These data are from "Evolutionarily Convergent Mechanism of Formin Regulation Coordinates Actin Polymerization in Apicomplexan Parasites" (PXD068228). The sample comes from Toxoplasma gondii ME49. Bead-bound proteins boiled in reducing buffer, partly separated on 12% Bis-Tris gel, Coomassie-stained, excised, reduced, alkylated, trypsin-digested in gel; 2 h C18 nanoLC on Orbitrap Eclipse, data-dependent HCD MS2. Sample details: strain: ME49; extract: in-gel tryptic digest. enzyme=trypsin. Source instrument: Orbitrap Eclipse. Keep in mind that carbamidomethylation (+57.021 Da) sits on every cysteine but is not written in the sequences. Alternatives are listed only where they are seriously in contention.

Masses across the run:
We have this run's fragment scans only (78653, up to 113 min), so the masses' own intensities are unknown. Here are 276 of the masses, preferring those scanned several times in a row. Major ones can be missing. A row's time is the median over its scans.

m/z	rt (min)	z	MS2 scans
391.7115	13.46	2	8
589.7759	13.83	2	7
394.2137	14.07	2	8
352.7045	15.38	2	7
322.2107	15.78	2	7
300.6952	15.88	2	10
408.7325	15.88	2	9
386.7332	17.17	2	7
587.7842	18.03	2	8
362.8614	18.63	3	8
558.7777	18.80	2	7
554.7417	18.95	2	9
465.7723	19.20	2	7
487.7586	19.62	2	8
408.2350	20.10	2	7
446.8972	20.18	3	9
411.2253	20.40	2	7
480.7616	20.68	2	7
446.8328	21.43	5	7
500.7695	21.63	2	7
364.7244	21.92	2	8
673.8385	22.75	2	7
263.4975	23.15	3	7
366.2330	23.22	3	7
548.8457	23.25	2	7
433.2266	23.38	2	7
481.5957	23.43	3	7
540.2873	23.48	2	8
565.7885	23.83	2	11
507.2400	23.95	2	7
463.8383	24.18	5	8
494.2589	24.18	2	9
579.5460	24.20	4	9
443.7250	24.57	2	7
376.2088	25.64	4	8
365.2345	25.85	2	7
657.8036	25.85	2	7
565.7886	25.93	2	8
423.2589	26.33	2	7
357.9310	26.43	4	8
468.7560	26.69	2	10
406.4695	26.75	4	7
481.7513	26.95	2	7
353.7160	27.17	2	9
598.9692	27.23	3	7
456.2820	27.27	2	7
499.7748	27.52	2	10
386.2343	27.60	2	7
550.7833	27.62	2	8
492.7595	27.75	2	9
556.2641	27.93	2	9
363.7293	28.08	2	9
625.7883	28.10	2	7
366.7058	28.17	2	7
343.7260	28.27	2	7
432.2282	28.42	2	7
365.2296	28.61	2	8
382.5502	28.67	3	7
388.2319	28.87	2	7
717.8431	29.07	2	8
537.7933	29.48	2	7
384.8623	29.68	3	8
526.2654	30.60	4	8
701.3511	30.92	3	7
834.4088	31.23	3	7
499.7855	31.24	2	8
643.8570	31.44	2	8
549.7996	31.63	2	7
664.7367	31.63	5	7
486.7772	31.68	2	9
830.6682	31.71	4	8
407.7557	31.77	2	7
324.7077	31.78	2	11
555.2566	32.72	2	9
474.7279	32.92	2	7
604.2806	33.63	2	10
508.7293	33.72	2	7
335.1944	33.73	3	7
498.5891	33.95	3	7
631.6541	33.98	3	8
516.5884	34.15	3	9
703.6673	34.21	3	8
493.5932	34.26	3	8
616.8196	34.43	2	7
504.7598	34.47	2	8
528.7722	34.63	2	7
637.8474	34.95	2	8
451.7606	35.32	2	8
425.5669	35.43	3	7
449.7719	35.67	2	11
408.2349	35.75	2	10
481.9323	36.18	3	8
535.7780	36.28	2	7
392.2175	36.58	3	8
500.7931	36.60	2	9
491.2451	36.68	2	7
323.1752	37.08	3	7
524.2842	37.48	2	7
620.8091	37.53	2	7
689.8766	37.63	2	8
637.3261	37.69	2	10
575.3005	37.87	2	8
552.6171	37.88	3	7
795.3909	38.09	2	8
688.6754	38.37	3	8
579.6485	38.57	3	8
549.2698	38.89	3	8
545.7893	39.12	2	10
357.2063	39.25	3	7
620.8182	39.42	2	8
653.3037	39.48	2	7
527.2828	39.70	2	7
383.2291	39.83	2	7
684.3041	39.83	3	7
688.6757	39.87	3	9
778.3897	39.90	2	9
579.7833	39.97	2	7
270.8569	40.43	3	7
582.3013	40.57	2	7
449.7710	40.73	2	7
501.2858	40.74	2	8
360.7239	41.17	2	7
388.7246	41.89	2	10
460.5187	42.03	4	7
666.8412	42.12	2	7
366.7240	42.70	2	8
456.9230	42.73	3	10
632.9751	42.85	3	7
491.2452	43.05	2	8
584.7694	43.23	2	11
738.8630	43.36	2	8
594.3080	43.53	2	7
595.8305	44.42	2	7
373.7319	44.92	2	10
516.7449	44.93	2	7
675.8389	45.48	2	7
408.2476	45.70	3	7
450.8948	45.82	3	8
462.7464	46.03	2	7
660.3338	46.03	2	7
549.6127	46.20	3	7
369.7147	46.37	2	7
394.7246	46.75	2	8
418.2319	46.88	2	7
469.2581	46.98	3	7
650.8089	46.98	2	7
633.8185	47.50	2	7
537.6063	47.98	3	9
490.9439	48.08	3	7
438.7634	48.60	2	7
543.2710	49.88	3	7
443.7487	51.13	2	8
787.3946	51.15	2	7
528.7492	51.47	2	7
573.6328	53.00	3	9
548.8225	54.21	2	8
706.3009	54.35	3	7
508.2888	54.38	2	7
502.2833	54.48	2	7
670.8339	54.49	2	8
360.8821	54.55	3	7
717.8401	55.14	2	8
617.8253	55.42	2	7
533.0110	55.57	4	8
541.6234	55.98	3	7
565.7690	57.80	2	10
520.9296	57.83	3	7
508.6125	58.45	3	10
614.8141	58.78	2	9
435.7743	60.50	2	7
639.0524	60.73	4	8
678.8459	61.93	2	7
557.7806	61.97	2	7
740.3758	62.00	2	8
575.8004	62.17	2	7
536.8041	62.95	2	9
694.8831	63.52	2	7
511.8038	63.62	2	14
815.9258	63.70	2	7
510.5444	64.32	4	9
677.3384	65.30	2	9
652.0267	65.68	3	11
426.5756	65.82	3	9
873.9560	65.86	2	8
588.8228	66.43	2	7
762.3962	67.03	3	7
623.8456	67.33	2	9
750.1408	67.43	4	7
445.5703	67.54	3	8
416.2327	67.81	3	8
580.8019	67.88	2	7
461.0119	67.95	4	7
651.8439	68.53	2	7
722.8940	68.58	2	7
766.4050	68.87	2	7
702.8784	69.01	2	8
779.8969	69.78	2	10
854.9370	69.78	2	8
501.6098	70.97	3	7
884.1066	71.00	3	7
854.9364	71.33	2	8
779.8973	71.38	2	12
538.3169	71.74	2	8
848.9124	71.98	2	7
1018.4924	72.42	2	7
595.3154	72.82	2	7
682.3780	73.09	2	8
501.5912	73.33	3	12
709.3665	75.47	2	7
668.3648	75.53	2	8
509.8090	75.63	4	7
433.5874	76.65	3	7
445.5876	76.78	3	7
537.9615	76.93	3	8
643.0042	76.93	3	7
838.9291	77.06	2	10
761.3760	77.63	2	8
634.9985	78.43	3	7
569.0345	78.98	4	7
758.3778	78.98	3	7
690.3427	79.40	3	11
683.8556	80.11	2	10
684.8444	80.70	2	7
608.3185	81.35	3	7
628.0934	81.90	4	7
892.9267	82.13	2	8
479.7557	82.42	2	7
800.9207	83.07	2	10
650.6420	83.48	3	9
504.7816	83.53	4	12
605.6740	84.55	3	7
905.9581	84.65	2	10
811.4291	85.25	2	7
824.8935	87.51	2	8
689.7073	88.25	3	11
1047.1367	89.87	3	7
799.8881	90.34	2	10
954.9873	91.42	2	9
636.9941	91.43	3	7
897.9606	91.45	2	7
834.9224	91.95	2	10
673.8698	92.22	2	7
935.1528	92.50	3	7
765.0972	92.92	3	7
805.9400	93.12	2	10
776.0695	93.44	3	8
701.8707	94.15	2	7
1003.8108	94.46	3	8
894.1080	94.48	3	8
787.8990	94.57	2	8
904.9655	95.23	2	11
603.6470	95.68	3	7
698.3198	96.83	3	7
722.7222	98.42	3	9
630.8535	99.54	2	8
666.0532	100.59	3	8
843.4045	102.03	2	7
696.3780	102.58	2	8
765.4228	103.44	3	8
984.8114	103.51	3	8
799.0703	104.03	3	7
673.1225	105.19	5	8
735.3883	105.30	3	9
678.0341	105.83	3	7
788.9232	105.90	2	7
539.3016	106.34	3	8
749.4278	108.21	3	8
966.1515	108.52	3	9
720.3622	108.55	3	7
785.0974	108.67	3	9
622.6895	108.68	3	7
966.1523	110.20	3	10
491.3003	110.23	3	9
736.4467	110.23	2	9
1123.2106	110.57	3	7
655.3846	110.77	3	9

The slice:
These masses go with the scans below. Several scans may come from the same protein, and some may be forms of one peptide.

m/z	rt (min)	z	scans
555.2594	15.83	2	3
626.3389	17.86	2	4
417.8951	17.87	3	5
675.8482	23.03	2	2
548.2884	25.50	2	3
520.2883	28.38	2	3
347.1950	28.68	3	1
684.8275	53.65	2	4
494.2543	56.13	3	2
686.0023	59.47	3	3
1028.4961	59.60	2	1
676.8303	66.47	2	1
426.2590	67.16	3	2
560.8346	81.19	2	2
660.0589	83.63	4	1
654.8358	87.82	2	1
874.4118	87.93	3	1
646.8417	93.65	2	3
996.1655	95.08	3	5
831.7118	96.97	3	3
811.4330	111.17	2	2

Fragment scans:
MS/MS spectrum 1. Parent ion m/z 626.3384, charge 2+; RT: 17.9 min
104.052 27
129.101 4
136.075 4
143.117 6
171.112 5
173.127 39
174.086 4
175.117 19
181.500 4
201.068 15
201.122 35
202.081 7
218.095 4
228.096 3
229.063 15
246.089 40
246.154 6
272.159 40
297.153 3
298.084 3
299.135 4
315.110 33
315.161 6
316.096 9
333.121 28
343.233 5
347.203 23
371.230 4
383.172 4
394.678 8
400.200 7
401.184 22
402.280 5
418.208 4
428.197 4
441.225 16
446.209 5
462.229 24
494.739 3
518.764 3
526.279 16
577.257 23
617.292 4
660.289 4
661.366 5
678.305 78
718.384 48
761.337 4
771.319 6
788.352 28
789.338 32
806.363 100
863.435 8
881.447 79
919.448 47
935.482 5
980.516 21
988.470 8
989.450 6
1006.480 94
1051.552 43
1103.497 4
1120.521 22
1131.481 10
Candidates, best first:
1. TVAVYGGSDVKR (confidence 99%)
Source protein: RNA helicase (DDX3X, A0A125YSI7)
Labelled peaks:
175.12: y1 +R
402.28: y3 +VK
661.37: y6 +GSD
718.38: y7 +G
881.45: y8 +Y
441.23: y8(2+)
980.52: y9 +V
1051.55: y10 +A
526.28: y10(2+)
201.12: b2 +TV
272.16: b3 +A
371.23: b4 +V
863.44: y8-H2O
173.13: a2
343.23: a4
202.08: GGS internal
136.08: imm(Y)

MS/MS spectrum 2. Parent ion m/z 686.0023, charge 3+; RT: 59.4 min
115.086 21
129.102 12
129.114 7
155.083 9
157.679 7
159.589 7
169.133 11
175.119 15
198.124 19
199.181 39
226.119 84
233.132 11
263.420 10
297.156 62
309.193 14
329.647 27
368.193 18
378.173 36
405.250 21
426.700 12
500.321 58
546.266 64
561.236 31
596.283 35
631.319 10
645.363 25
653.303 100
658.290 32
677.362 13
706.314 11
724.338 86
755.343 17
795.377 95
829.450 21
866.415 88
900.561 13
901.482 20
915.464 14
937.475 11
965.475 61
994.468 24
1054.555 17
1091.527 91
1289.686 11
Candidates, best first:
1. M[+15.9949]LQDGPPPLPQAAAGGGSGYR (confidence 99%)
Source protein: RNA helicase (DDX3X, A0A125YSI7)
Labelled peaks:
175.12: y1 +R
596.28: y6
653.30: y7 +G
724.34: y8 +A
795.38: y9 +A
866.42: y10 +A
994.47: y11 +Q
1091.53: y12 +P
546.27: y12(2+)
561.24: b5
658.29: b6 +P
755.34: b7 +P
965.48: b9 +PL
901.48: b9-CH4SO
233.13: a2
155.08: GP internal
198.12: PQ-CO internal
226.12: PQ internal
297.16: PQA internal
368.19: PQAA internal
405.25: PPPL internal
129.11: imm(R)

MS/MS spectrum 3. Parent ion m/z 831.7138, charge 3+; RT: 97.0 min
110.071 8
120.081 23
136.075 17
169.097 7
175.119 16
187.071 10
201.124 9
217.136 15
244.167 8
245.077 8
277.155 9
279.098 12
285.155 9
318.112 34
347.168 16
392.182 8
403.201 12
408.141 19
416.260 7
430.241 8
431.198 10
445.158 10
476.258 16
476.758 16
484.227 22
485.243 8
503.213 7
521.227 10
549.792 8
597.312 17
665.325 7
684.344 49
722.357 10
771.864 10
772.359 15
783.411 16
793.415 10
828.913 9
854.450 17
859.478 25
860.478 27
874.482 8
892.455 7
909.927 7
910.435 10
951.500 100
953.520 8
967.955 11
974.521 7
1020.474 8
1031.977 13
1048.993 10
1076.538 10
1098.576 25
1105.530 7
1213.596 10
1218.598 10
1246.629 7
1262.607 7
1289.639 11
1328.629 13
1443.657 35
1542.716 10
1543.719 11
Candidates, best first:
1. ADMIEDYLVDDDFPAVSIHGDR (confidence 99%)
Source protein: RNA helicase (DDX3X, A0A125YSI7)
Labelled peaks:
175.12: y1 +R
347.17: y3 +GD
484.23: y4 +H
597.31: y5 +I
684.34: y6 +S
783.41: y7 +V
854.45: y8 +A
951.50: y9 +P
476.26: y9(2+)
1098.58: y10 +F
549.79: y10(2+)
1213.60: y11 +D
1328.63: y12 +D
1443.66: y13 +D
1542.72: y14 +V
771.86: y14(2+)
909.93: y16(2+) +YL
1031.98: y18(2+) +ED
187.07: b2 +AD
318.11: b3 +M
431.20: b4 +I
403.20: a4
169.10: PA internal
201.12: SI internal
245.08: ED internal
277.16: YL internal
279.10: DY internal
392.18: DYL internal
408.14: EDY internal
445.16: VDDD internal
521.23: IEDY internal
110.07: imm(H)
120.08: imm(F)
136.08: imm(Y)
476.76: y9(2+) 13C
772.36: y14(2+) 13C
910.44: y16(2+) 13C
1543.72: y14 13C

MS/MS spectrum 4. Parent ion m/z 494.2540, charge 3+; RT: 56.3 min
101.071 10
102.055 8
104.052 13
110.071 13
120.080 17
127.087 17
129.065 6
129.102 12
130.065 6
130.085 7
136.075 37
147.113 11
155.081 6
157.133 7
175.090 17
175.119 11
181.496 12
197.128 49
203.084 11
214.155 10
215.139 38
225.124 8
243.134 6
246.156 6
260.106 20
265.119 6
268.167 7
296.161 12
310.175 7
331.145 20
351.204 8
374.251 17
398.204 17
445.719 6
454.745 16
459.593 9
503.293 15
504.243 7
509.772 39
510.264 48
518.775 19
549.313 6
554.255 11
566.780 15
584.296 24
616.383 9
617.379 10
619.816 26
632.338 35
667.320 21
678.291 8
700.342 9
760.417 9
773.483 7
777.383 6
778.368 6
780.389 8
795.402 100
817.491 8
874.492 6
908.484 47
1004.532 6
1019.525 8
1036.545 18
Candidates, best first:
1. ELAMQIYEEARK (confidence 99%)
Source protein: RNA helicase (DDX3X, A0A125YSI7)
Labelled peaks:
147.11: y1 +K
374.25: y3 +AR
503.29: y4 +E
632.34: y5 +E
795.40: y6 +Y
398.20: y6(2+)
908.48: y7 +I
454.75: y7(2+)
1036.55: y8 +Q
518.78: y8(2+)
584.30: y9(2+) +M
619.82: y10(2+) +A
243.13: b2 +EL
129.10: y1-H2O
130.09: y1-NH3
777.38: y6-H2O
778.37: y6-NH3
1019.53: y8-NH3
509.77: y8-H2O(2+)
510.26: y8-NH3(2+)
225.12: b2-H2O
296.16: b3-H2O
102.06: a1
215.14: a2
175.09: AM-CO internal
203.08: AM internal
260.11: MQ internal
331.15: AMQ internal
101.07: imm(Q)
104.05: imm(M)
136.08: imm(Y)

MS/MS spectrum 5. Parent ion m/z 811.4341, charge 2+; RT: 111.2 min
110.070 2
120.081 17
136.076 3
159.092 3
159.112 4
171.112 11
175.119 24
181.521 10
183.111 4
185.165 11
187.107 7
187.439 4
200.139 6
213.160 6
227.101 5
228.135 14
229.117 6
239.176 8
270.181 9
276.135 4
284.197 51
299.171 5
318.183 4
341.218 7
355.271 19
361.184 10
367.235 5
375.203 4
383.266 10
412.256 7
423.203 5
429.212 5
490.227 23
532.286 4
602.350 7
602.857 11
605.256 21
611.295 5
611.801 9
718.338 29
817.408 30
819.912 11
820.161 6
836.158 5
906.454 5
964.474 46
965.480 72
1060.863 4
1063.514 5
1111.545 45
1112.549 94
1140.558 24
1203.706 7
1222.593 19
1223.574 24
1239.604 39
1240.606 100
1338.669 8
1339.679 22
Candidates, best first:
1. LGLVQFFVLDEADR (confidence 99%)
Source protein: RNA helicase (DDX3X, A0A125YSI7)
Labelled peaks:
175.12: y1 +R
361.18: y3 +AD
490.23: y4 +E
605.26: y5 +D
718.34: y6 +L
817.41: y7 +V
964.47: y8 +F
1111.55: y9 +F
1239.60: y10 +Q
1338.67: y11 +V
171.11: b2 +LG
284.20: b3 +L
383.27: b4 +V
611.30: y10-H2O(2+)
355.27: a4
185.17: LV-CO internal
200.14: VQ-CO internal
213.16: LV internal
228.14: VQ internal
229.12: LD internal
270.18: GLV internal
276.14: QF internal
341.22: LVQ internal
375.20: VQF internal
423.20: QFF internal
120.08: imm(F)

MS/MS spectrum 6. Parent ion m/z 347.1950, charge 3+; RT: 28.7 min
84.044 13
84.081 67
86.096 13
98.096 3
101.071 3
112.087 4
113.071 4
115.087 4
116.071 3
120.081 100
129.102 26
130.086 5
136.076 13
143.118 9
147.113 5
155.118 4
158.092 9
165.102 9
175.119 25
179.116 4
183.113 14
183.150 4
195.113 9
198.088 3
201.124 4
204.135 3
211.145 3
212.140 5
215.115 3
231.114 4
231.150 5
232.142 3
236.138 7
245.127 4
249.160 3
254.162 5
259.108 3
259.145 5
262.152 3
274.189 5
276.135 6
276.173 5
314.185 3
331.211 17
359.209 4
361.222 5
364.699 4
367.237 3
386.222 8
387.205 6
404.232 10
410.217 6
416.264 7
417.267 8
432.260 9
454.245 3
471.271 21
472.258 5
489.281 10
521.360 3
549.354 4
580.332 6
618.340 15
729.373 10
Candidates, best first:
1. KFQFGTGVR (confidence 99%)
Source protein: RNA helicase (DDX3X, A0A125YSI7)
Labelled peaks:
175.12: y1 +R
274.19: y2 +V
331.21: y3 +G
432.26: y4 +T
489.28: y5 +G
276.17: b2 +KF
404.23: b3 +Q
158.09: y1-NH3
314.19: y3-NH3
471.27: y5-H2O
472.26: y5-NH3
236.14: y5-H2O(2+)
618.34: y6-H2O
259.15: b2-NH3
386.22: b3-H2O
387.21: b3-NH3
276.14: FQ internal
84.04: imm(Q-NH3)
84.08: imm(K-NH3)
101.07: imm(Q)
112.09: imm(R-NH3)
120.08: imm(F)

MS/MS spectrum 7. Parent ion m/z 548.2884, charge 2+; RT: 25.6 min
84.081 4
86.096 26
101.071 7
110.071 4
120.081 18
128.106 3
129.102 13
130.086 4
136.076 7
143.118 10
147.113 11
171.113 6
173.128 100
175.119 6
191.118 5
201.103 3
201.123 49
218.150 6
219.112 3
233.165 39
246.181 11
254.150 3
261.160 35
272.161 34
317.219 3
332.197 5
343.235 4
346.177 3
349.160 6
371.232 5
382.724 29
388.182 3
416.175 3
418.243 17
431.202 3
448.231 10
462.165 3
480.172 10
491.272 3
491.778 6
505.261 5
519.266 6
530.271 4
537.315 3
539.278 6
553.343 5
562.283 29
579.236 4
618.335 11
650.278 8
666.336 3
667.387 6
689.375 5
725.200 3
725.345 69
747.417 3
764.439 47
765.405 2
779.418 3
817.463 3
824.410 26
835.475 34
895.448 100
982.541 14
Compared with scan 1, this peptide measures about 156.10 Da lighter. Shared peaks include that scan's b2, b3 and b4. Moved by the same mass: scan 1's y3 to 246.18 (y2 here), y6 to 505.26 (y5 here), y7 to 562.28 (y6 here), y8 to 725.35 (y7 here), y9 to 824.41 (y8 here).
Candidates, best first:
1. TVAVYGGSDVK (confidence 99%)
Source protein: RNA helicase (DDX3X, A0A125YSI7)
Labelled peaks:
147.11: y1 +K
246.18: y2 +V
505.26: y5 +GSD
562.28: y6 +G
725.35: y7 +Y
824.41: y8 +V
895.45: y9 +A
448.23: y9(2+)
201.12: b2 +TV
272.16: b3 +A
371.23: b4 +V
129.10: y1-H2O
130.09: y1-NH3
254.15: b3-H2O
173.13: a2
343.24: a4
539.28: precursor-H2O(2+)
143.12: VA-CO internal
171.11: VA internal
84.08: imm(K-NH3)
136.08: imm(Y)

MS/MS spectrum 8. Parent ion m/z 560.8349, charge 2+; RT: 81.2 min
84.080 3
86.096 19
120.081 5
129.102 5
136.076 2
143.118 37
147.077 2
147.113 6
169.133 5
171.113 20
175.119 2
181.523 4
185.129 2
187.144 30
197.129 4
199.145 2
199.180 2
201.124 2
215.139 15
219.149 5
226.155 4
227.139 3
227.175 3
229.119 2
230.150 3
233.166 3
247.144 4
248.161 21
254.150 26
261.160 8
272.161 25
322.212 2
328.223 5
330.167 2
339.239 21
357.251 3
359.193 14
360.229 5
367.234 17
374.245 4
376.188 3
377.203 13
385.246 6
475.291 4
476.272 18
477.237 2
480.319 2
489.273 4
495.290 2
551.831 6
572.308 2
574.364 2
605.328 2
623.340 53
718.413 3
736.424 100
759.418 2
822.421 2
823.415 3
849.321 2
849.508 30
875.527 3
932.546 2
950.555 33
Candidates, best first:
1. GLTIIFVETK (confidence 99%)
Source protein: RNA helicase (DDX3X, A0A125YSI7)
Labelled peaks:
147.11: y1 +K
248.16: y2 +T
377.20: y3 +E
476.27: y4 +V
623.34: y5 +F
736.42: y6 +I
849.51: y7 +I
950.56: y8 +T
171.11: b2 +GL
272.16: b3 +T
385.25: b4 +I
129.10: y1-H2O
230.15: y2-H2O
359.19: y3-H2O
605.33: y5-H2O
718.41: y6-H2O
932.55: y8-H2O
254.15: b3-H2O
367.23: b4-H2O
480.32: b5-H2O
143.12: a2
357.25: a4
551.83: precursor-H2O(2+)
187.14: LT-CO internal
197.13: LT-H2O internal
199.18: II-CO internal
201.12: VE-CO internal
215.14: LT internal
219.15: FV-CO internal
227.18: II internal
229.12: VE internal
233.17: IF-CO internal
247.14: FV internal
261.16: IF internal
328.22: LTI internal
330.17: VET internal
360.23: IFV internal
374.25: IIF internal
376.19: FVE internal
475.29: TIIF internal
477.24: FVET internal
489.27: IFVE internal
84.08: imm(K-NH3)
86.10: imm(L/I)
120.08: imm(F)

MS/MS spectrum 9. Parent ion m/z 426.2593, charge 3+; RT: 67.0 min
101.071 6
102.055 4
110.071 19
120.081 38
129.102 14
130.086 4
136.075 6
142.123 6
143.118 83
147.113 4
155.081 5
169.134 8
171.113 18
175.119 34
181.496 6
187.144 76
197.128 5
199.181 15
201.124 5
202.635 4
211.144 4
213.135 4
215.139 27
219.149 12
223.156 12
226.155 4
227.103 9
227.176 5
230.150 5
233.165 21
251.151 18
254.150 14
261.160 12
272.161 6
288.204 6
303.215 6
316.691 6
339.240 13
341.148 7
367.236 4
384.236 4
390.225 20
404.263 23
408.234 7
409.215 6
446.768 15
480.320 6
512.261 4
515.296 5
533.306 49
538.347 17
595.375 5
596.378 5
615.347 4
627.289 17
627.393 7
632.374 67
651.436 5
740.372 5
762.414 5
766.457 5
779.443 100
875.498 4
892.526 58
Relative to scan 8, the neutral mass is about 156.10 Da heavier. Recurring here: that scan's b2 and b3. Moved by the same mass: that scan's y1 to 303.22 (y2 here), y2 to 404.26 (y3 here), y3 to 533.31 (y4 here), y4 to 632.37 (y5 here), y5 to 779.44 (y6 here).
Candidates, best first:
1. GLTIIFVETKR (confidence 99%)
Source protein: RNA helicase (DDX3X, A0A125YSI7)
Labelled peaks:
175.12: y1 +R
303.22: y2 +K
404.26: y3 +T
202.64: y3(2+)
533.31: y4 +E
632.37: y5 +V
316.69: y5(2+)
779.44: y6 +F
390.23: y6(2+)
892.53: y7 +I
446.77: y7(2+)
171.11: b2 +GL
272.16: b3 +T
515.30: y4-H2O
615.35: y5-NH3
762.41: y6-NH3
875.50: y7-NH3
254.15: b3-H2O
367.24: b4-H2O
480.32: b5-H2O
627.39: b6-H2O
143.12: a2
187.14: LT-CO internal
197.13: LT-H2O internal
199.18: II-CO internal
215.14: LT internal
227.18: II internal
230.15: TK internal
233.17: IF-CO internal
261.16: IF internal
102.06: imm(E)
120.08: imm(F)
Likely also present: HLGGFDIIHLR (3+, m/z 426.58): b2 251.15, y2 288.20, b5 512.26, y4 538.35, b6 627.29, y5 651.44, b7 740.37, y6 766.46

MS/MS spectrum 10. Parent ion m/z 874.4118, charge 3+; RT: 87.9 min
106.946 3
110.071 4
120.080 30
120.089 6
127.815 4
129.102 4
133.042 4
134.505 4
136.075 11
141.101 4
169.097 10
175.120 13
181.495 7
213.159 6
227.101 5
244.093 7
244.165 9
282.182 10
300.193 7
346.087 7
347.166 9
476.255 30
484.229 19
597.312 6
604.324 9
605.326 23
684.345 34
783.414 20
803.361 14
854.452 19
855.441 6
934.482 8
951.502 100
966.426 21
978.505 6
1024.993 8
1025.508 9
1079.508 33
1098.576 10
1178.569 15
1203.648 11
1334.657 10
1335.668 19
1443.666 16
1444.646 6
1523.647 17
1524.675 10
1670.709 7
Against scan 3, the neutral mass is about 128.09 Da heavier. The peaks in common include that scan's y5, y6, y7, y8, y9, y9(2+), y10 and y13.
Candidates, best first:
1. KADMIEDYLVDDDFPAVSIHGDR (confidence 99%)
Source protein: RNA helicase (DDX3X, A0A125YSI7)
Labelled peaks:
175.12: y1 +R
347.17: y3 +GD
484.23: y4 +H
597.31: y5 +I
684.35: y6 +S
783.41: y7 +V
854.45: y8 +A
951.50: y9 +P
476.26: y9(2+)
1098.58: y10 +F
1443.67: y13 +DDD
803.36: b7
966.43: b8 +Y
1079.51: b9 +L
1178.57: b10 +V
1523.65: b13 +DDD
1670.71: b14 +F
934.48: y9-NH3
141.10: PA-CO internal
169.10: PA internal
213.16: LV internal
282.18: VSI-H2O internal
300.19: VSI internal
346.09: DDD internal
110.07: imm(H)
120.08: imm(F)
136.08: imm(Y)

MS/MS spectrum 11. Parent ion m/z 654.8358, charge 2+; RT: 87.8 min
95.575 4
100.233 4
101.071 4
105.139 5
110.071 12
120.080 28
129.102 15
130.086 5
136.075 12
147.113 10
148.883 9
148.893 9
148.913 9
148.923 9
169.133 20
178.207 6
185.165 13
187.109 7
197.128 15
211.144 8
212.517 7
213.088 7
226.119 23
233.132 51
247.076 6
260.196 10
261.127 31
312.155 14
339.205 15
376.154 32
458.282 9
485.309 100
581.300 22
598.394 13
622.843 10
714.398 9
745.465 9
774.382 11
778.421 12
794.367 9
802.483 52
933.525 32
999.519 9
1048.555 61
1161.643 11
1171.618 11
Candidates, best first:
1. M[+15.9949]LDMGFLPQIK (confidence 99%)
Source protein: RNA helicase (DDX3X, A0A125YSI7)
Labelled peaks:
147.11: y1 +K
260.20: y2 +I
485.31: y4 +PQ
598.39: y5 +L
745.47: y6 +F
802.48: y7 +G
933.53: y8 +M
1048.56: y9 +D
1161.64: y10 +L
261.13: b2 +M[+15.9949]L
376.15: b3 +D
129.10: y1-H2O
130.09: y1-NH3
197.13: b2-CH4SO
312.16: b3-CH4SO
233.13: a2
622.84: precursor-CH4SO(2+)
211.14: LP internal
226.12: PQ internal
247.08: DM internal
339.21: LPQ internal
101.07: imm(Q)
120.08: imm(F)

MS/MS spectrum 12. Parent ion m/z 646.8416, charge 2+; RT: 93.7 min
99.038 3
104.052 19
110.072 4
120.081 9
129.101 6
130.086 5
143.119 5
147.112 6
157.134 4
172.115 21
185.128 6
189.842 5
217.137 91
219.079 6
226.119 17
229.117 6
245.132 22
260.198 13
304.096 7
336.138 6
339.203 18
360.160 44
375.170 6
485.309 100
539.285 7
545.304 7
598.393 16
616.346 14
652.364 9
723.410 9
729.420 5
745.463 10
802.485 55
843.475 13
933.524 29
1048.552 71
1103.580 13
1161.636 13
Relative to scan 11, the neutral mass is about 15.99 Da lighter. Shared peaks include that scan's y2, y4, y5, y6, y7, y8, y9 and y10. Moved by the same mass: scan 11's b2 to 245.13, b3 to 360.16.
Candidates, best first:
1. MLDMGFLPQIK (confidence 99%)
Source protein: RNA helicase (DDX3X, A0A125YSI7)
Labelled peaks:
147.11: y1 +K
260.20: y2 +I
485.31: y4 +PQ
598.39: y5 +L
745.46: y6 +F
802.49: y7 +G
933.52: y8 +M
1048.55: y9 +D
1161.64: y10 +L
245.13: b2 +ML
360.16: b3 +D
129.10: y1-H2O
130.09: y1-NH3
217.14: a2
226.12: PQ internal
229.12: LD internal
304.10: DMG internal
336.14: MGF internal
339.20: LPQ internal
104.05: imm(M)
120.08: imm(F)

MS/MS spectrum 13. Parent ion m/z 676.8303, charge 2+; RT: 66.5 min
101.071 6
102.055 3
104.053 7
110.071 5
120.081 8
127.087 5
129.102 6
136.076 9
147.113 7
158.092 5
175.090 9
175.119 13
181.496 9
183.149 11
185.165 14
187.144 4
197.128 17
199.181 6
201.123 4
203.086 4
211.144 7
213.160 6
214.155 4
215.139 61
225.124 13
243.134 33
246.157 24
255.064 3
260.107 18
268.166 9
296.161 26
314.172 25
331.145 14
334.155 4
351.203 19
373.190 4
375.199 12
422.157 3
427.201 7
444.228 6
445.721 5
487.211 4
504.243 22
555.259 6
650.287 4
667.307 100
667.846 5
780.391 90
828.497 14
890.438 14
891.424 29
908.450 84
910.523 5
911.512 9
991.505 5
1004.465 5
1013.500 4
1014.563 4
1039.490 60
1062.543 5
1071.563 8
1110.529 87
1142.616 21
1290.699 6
Against scan 4, this peptide measures about 128.09 Da lighter. Recurring here: scan 4's b2. Moved by the same mass, divided by the ion's charge: that scan's y3 to 246.16 (y2 here), y4 to 375.20 (y3 here), y5 to 504.24 (y4 here), y6 to 667.31 (y5 here), y6(2+) to 334.16 (y5(2+) here).
Candidates, best first:
1. ELAMQIYEEAR (confidence 99%)
Source protein: RNA helicase (DDX3X, A0A125YSI7)
Labelled peaks:
175.12: y1 +R
246.16: y2 +A
375.20: y3 +E
504.24: y4 +E
667.31: y5 +Y
334.16: y5(2+)
780.39: y6 +I
908.45: y7 +Q
1039.49: y8 +M
1110.53: y9 +A
243.13: b2 +EL
314.17: b3 +A
158.09: y1-NH3
487.21: y4-NH3
890.44: y7-H2O
891.42: y7-NH3
445.72: y7-H2O(2+)
225.12: b2-H2O
296.16: b3-H2O
427.20: b4-H2O
555.26: b5-H2O
102.06: a1
215.14: a2
175.09: AM-CO internal
203.09: AM internal
260.11: MQ internal
331.15: AMQ internal
373.19: MQI internal
422.16: YEE internal
444.23: LAMQ internal
101.07: imm(Q)
104.05: imm(M)
136.08: imm(Y)

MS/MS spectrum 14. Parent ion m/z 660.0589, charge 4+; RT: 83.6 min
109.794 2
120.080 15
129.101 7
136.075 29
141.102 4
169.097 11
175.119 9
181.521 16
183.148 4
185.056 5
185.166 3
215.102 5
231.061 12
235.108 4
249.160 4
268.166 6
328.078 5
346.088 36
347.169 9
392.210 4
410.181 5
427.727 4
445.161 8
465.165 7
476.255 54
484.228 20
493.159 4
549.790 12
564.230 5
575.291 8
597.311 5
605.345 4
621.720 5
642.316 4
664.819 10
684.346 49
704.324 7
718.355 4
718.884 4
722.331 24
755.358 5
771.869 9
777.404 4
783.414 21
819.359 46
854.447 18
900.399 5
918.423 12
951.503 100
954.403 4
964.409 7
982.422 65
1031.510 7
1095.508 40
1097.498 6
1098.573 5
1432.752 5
Against scan 10, this peptide measures about 15.99 Da heavier. The peaks in common include scan 10's y4, y5, y6, y7, y8, y9, y9(2+) and y10. Shifted by that mass: scan 10's b7 to 819.36, b8 to 982.42, b9 to 1095.51.
Candidates, best first:
1. KADM[+15.9949]IEDYLVDDDFPAVSIHGDR (confidence 99%)
Source protein: RNA helicase (DDX3X, A0A125YSI7)
Labelled peaks:
175.12: y1 +R
347.17: y3 +GD
484.23: y4 +H
597.31: y5 +I
684.35: y6 +S
783.41: y7 +V
392.21: y7(2+)
854.45: y8 +A
427.73: y8(2+)
951.50: y9 +P
476.26: y9(2+)
1098.57: y10 +F
549.79: y10(2+)
664.82: y12(2+) +DD
722.33: y13(2+) +D
771.87: y14(2+) +V
575.29: b5
704.32: b6 +E
819.36: b7 +D
410.18: b7(2+)
982.42: b8 +Y
1095.51: b9 +L
755.36: b7-CH4SO
918.42: b8-CH4SO
964.41: b8-H2O
1031.51: b9-CH4SO
141.10: PA-CO internal
169.10: PA internal
215.10: VD internal
231.06: DD internal
268.17: PAV internal
346.09: DDD internal
445.16: VDDD internal
493.16: DDDF internal
605.35: PAVSIH internal
120.08: imm(F)
136.08: imm(Y)

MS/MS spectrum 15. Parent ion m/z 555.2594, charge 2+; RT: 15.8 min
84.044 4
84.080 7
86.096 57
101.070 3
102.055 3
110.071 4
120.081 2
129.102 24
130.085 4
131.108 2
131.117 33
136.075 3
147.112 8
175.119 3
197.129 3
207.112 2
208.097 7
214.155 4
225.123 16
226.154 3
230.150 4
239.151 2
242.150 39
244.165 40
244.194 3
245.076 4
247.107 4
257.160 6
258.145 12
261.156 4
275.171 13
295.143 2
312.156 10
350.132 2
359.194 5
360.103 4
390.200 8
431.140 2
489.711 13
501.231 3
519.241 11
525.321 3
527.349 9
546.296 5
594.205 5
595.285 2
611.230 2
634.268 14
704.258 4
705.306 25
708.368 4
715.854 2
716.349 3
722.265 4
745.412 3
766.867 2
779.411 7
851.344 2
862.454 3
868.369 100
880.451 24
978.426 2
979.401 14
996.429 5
Candidates, best first:
1. LQYADEDQK (confidence 99%)
Source protein: RNA helicase (DDX3X, A0A125YSI7)
Labelled peaks:
147.11: y1 +K
275.17: y2 +Q
390.20: y3 +D
519.24: y4 +E
634.27: y5 +D
705.31: y6 +A
868.37: y7 +Y
996.43: y8 +Q
242.15: b2 +LQ
129.10: y1-H2O
130.09: y1-NH3
257.16: y2-H2O
258.15: y2-NH3
501.23: y4-H2O
851.34: y7-NH3
979.40: y8-NH3
489.71: y8-H2O(2+)
225.12: b2-NH3
214.16: a2
245.08: DE internal
360.10: DED internal
431.14: ADED internal
84.04: imm(E-H2O)
84.08: imm(K-NH3)
86.10: imm(L/I)
101.07: imm(Q)
102.06: imm(E)
136.08: imm(Y)

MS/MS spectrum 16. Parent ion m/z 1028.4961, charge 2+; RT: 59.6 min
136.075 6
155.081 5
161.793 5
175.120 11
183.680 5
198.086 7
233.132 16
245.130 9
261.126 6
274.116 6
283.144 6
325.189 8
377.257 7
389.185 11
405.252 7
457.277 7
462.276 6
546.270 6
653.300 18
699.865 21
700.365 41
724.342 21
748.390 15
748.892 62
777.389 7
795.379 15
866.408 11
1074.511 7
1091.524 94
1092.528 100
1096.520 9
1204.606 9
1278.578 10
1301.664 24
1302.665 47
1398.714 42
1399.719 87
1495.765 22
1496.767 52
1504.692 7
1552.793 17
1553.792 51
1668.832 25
Same neutral mass as scan 2, at another charge and at about the same time. Recurring here: that scan's y1, y7, y8, y9, y10, y12 and y12(2+).
Candidates, best first:
1. M[+15.9949]LQDGPPPLPQAAAGGGSGYR (confidence 99%)
Source protein: RNA helicase (DDX3X, A0A125YSI7)
Labelled peaks:
175.12: y1 +R
653.30: y7
724.34: y8 +A
795.38: y9 +A
866.41: y10 +A
1091.52: y12 +PQ
546.27: y12(2+)
1204.61: y13 +L
1301.66: y14 +P
1398.71: y15 +P
699.87: y15(2+)
1495.77: y16 +P
748.39: y16(2+)
1552.79: y17 +G
261.13: b2 +M[+15.9949]L
389.19: b3 +Q
1074.51: y12-NH3
325.19: b3-CH4SO
233.13: a2
405.25: PPPL internal
136.08: imm(Y)
1092.53: y12 13C

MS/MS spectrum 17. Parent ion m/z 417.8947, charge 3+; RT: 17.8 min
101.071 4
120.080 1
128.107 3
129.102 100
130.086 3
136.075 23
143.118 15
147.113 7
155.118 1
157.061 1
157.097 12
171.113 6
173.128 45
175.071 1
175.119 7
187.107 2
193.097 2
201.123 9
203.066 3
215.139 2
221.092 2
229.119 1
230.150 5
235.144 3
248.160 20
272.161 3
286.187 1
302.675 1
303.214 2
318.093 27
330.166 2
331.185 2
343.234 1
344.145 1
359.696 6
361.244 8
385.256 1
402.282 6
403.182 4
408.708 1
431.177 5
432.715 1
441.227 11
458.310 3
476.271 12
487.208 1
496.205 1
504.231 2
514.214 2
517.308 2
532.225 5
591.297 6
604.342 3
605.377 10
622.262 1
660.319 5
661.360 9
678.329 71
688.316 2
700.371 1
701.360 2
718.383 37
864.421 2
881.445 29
The same neutral mass as scan 1, at another charge and at about the same time. Shared peaks include that scan's b2, b3, y1, y3, y6, y7, y8 and y8(2+).
Candidates, best first:
1. TVAVYGGSDVKR (confidence 99%)
Source protein: RNA helicase (DDX3X, A0A125YSI7)
Labelled peaks:
175.12: y1 +R
303.21: y2 +K
402.28: y3 +V
517.31: y4 +D
604.34: y5 +S
302.68: y5(2+)
661.36: y6 +G
331.19: y6(2+)
718.38: y7 +G
359.70: y7(2+)
881.45: y8 +Y
441.23: y8(2+)
201.12: b2 +TV
272.16: b3 +A
286.19: y2-NH3
385.26: y3-NH3
700.37: y7-H2O
701.36: y7-NH3
864.42: y8-NH3
432.72: y8-NH3(2+)
173.13: a2
136.08: imm(Y)
Likely also present: GVSDDLTK (2+, m/z 417.71): y1 147.11, b2 157.10, y2 248.16, y3 361.24, y4 476.27, y5 591.30, y6 678.33, b7 688.32

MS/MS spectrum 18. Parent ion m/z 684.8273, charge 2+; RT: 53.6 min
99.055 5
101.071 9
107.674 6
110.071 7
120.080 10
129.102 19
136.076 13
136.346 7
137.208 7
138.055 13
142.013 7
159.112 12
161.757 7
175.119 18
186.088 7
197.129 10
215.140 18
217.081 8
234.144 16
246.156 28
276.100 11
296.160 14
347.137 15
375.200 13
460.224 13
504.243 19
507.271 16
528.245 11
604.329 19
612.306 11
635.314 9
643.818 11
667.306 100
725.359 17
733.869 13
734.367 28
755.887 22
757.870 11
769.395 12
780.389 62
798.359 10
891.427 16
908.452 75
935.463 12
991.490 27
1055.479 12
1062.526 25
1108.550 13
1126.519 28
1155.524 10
Compared with scan 13, this peptide measures about 15.99 Da heavier. Shared peaks include scan 13's y1, y2, y3, y4, y5, y6 and y7. Moved by the same mass: scan 13's y8 to 1055.48, y9 to 1126.52.
Candidates, best first:
1. ELAM[+15.9949]QIYEEAR (confidence 99%)
Source protein: RNA helicase (DDX3X, A0A125YSI7)
Labelled peaks:
175.12: y1 +R
246.16: y2 +A
375.20: y3 +E
504.24: y4 +E
667.31: y5 +Y
780.39: y6 +I
908.45: y7 +Q
1055.48: y8 +M[+15.9949]
528.25: y8(2+)
1126.52: y9 +A
891.43: y7-NH3
991.49: y8-CH4SO
1062.53: y9-CH4SO
296.16: b3-H2O
215.14: a2
276.10: M[+15.9949]Q internal
347.14: AM[+15.9949]Q internal
460.22: LAM[+15.9949]Q internal
101.07: imm(Q)
136.08: imm(Y)

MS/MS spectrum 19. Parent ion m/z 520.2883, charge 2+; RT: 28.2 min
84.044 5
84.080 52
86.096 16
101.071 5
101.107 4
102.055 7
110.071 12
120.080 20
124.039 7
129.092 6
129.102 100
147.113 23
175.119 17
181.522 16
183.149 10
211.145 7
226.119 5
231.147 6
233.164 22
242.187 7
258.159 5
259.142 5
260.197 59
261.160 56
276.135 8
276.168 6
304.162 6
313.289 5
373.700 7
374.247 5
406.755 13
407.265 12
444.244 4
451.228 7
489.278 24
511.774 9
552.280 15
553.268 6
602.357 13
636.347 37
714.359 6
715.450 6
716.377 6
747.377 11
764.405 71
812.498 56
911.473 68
The same neutral mass as scan 6, in a different charge state and at about the same time. Shared peaks include scan 6's b2, y1 and y5.
Candidates, best first:
1. KFQFGTGVR (confidence 99%)
Source protein: RNA helicase (DDX3X, A0A125YSI7)
Labelled peaks:
175.12: y1 +R
489.28: y5
636.35: y6 +F
764.41: y7 +Q
911.47: y8 +F
276.17: b2 +KF
747.38: y7-NH3
373.70: y7-H2O(2+)
258.16: b2-H2O
259.14: b2-NH3
101.11: a1
511.77: precursor-NH3(2+)
84.04: imm(Q-NH3)
84.08: imm(K-NH3)
101.07: imm(Q)
120.08: imm(F)

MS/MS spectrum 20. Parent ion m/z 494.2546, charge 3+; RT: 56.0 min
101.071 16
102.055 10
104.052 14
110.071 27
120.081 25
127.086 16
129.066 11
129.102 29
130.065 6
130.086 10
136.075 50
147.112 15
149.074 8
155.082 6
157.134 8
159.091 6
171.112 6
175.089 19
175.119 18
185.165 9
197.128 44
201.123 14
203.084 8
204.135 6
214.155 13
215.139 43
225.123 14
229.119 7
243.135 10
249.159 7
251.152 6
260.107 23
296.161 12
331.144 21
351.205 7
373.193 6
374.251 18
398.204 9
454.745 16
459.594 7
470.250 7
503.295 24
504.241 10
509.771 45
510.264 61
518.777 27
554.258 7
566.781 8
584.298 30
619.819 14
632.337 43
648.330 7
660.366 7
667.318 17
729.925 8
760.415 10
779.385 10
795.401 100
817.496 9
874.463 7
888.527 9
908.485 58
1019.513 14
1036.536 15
The same precursor as scan 4 and at about the same time. Shared peaks include that scan's y6, y6(2+), y7, y7(2+), y8, y8(2+), y9(2+) and y10(2+).
Candidates, best first:
1. ELAMQIYEEARK (confidence 99%)
Source protein: RNA helicase (DDX3X, A0A125YSI7)
Labelled peaks:
147.11: y1 +K
374.25: y3 +AR
503.30: y4 +E
632.34: y5 +E
795.40: y6 +Y
398.20: y6(2+)
908.49: y7 +I
454.75: y7(2+)
1036.54: y8 +Q
518.78: y8(2+)
584.30: y9(2+) +M
619.82: y10(2+) +A
243.14: b2 +EL
129.10: y1-H2O
130.09: y1-NH3
1019.51: y8-NH3
509.77: y8-H2O(2+)
510.26: y8-NH3(2+)
225.12: b2-H2O
296.16: b3-H2O
102.06: a1
215.14: a2
175.09: AM-CO internal
203.08: AM internal
260.11: MQ internal
331.14: AMQ internal
373.19: MQI internal
101.07: imm(Q)
104.05: imm(M)
136.08: imm(Y)

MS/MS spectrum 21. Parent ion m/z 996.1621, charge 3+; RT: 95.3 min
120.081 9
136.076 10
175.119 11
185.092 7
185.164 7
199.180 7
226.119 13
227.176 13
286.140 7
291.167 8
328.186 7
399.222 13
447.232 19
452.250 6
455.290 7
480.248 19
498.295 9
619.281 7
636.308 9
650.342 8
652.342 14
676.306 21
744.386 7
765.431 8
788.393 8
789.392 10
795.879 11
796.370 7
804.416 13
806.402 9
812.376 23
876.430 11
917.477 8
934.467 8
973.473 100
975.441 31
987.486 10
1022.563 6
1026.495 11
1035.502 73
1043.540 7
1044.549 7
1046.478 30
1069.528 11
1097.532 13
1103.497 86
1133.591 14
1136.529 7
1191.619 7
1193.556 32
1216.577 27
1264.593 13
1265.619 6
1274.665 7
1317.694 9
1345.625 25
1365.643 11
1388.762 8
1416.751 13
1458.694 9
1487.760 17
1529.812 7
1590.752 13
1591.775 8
Candidates, best first:
1. LIVESFDLPPSPTPQTAGYPSLGGDSGAGR (confidence 99%)
Source protein: RNA helicase (DDX3X, A0A125YSI7)
Labelled peaks:
175.12: y1 +R
447.23: y5
619.28: y7 +GD
676.31: y8 +G
789.39: y9 +L
973.47: y11 +PS
1136.53: y12 +Y
1193.56: y13 +G
1264.59: y14 +A
1365.64: y15 +T
1590.75: y17 +PQ
795.88: y17(2+)
1035.50: y22(2+)
227.18: b2 +LI
455.29: b4 +VE
804.42: b7 +SFD
1026.50: y22-H2O(2+)
199.18: a2
185.09: PS internal
226.12: PQ internal
286.14: SPT internal
480.25: PPSPT internal
120.08: imm(F)
136.08: imm(Y)

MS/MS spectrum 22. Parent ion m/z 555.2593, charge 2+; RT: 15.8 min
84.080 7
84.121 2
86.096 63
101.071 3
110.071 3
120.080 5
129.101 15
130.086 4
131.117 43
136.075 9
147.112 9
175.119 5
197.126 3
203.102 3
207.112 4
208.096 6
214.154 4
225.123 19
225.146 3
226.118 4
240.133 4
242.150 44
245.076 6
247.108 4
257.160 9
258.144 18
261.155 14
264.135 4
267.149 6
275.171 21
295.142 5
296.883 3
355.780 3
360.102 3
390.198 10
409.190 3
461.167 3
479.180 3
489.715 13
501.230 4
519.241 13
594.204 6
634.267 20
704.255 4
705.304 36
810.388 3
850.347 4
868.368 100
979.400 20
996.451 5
Same precursor as scan 15 and at about the same time. Shared peaks include that scan's b2, y1, y2, y3, y4, y5, y6 and y7.
Candidates, best first:
1. LQYADEDQK (confidence 99%)
Source protein: RNA helicase (DDX3X, A0A125YSI7)
Labelled peaks:
147.11: y1 +K
275.17: y2 +Q
390.20: y3 +D
519.24: y4 +E
634.27: y5 +D
705.30: y6 +A
868.37: y7 +Y
242.15: b2 +LQ
129.10: y1-H2O
130.09: y1-NH3
257.16: y2-H2O
258.14: y2-NH3
501.23: y4-H2O
979.40: y8-NH3
489.72: y8-H2O(2+)
225.12: b2-NH3
214.15: a2
245.08: DE internal
360.10: DED internal
479.18: YADE internal
84.08: imm(K-NH3)
86.10: imm(L/I)
101.07: imm(Q)
136.08: imm(Y)

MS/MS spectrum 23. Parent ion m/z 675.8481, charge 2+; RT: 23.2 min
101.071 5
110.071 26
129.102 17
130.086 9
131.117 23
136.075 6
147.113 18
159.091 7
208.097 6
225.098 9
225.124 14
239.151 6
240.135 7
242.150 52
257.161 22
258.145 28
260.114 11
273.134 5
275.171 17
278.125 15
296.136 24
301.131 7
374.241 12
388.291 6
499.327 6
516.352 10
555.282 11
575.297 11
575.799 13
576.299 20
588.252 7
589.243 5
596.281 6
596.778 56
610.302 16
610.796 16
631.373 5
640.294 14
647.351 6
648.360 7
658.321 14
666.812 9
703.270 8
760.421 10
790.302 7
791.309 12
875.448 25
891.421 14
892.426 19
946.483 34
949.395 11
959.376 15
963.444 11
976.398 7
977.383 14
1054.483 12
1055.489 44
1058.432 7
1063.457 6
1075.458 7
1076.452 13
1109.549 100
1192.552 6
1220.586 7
Relative to scan 15, this peptide measures about 241.18 Da heavier. Shared peaks include that scan's b2 and y1. Shifted by that mass: that scan's y2 to 516.35 (y4 here), y3 to 631.37 (y5 here), y4 to 760.42 (y6 here), y5 to 875.45 (y7 here), y6 to 946.48 (y8 here).
Candidates, best first:
1. LQYADEDQKLK (confidence 99%)
Source protein: RNA helicase (DDX3X, A0A125YSI7)
Labelled peaks:
147.11: y1 +K
388.29: y3 +KL
516.35: y4 +Q
631.37: y5 +D
760.42: y6 +E
875.45: y7 +D
946.48: y8 +A
1109.55: y9 +Y
555.28: y9(2+)
242.15: b2 +LQ
129.10: y1-H2O
130.09: y1-NH3
499.33: y4-NH3
1220.59: y10-NH3
610.30: y10-H2O(2+)
610.80: y10-NH3(2+)
225.12: b2-NH3
101.07: imm(Q)
136.08: imm(Y)
Likely also present: ASHYEDSWVQK (2+, m/z 675.31): y2 275.17, b3 296.14, y3 374.24, y5 647.35, b6 703.27, b7 790.30, y7 891.42, y8 1054.48

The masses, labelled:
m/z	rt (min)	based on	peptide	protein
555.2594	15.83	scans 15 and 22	LQYADEDQK	DDX3X
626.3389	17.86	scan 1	TVAVYGGSDVKR	DDX3X
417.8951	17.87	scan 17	TVAVYGGSDVKR	DDX3X
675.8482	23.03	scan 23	LQYADEDQKLK	DDX3X
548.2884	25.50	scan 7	TVAVYGGSDVK	DDX3X
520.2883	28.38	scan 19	KFQFGTGVR	DDX3X
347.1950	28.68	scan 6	KFQFGTGVR	DDX3X
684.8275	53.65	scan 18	ELAM[+15.9949]QIYEEAR	DDX3X
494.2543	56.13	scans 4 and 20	ELAMQIYEEARK	DDX3X
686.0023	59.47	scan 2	M[+15.9949]LQDGPPPLPQAAAGGGSGYR	DDX3X
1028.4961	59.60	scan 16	M[+15.9949]LQDGPPPLPQAAAGGGSGYR	DDX3X
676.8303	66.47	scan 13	ELAMQIYEEAR	DDX3X
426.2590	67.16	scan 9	GLTIIFVETKR	DDX3X
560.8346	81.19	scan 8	GLTIIFVETK	DDX3X
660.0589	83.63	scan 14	KADM[+15.9949]IEDYLVDDDFPAVSIHGDR	DDX3X
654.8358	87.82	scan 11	M[+15.9949]LDMGFLPQIK	DDX3X
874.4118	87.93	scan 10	KADMIEDYLVDDDFPAVSIHGDR	DDX3X
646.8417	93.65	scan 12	MLDMGFLPQIK	DDX3X
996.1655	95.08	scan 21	LIVESFDLPPSPTPQTAGYPSLGGDSGAGR	DDX3X
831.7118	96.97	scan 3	ADMIEDYLVDDDFPAVSIHGDR	DDX3X
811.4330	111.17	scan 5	LGLVQFFVLDEADR	DDX3X

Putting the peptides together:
- Scans 1, 2, 3, 4, 5, 6, 7, 8, 9, 10, 11, 12, 13, 14, 15, 16, 17, 18, 19, 20, 21, 22 and 23: 15 peptides of RNA helicase (DDX3X, A0A125YSI7). These scans cover residues 292-312, 328-359, 389-443, 490-500 and 512-545 of its 734 residues.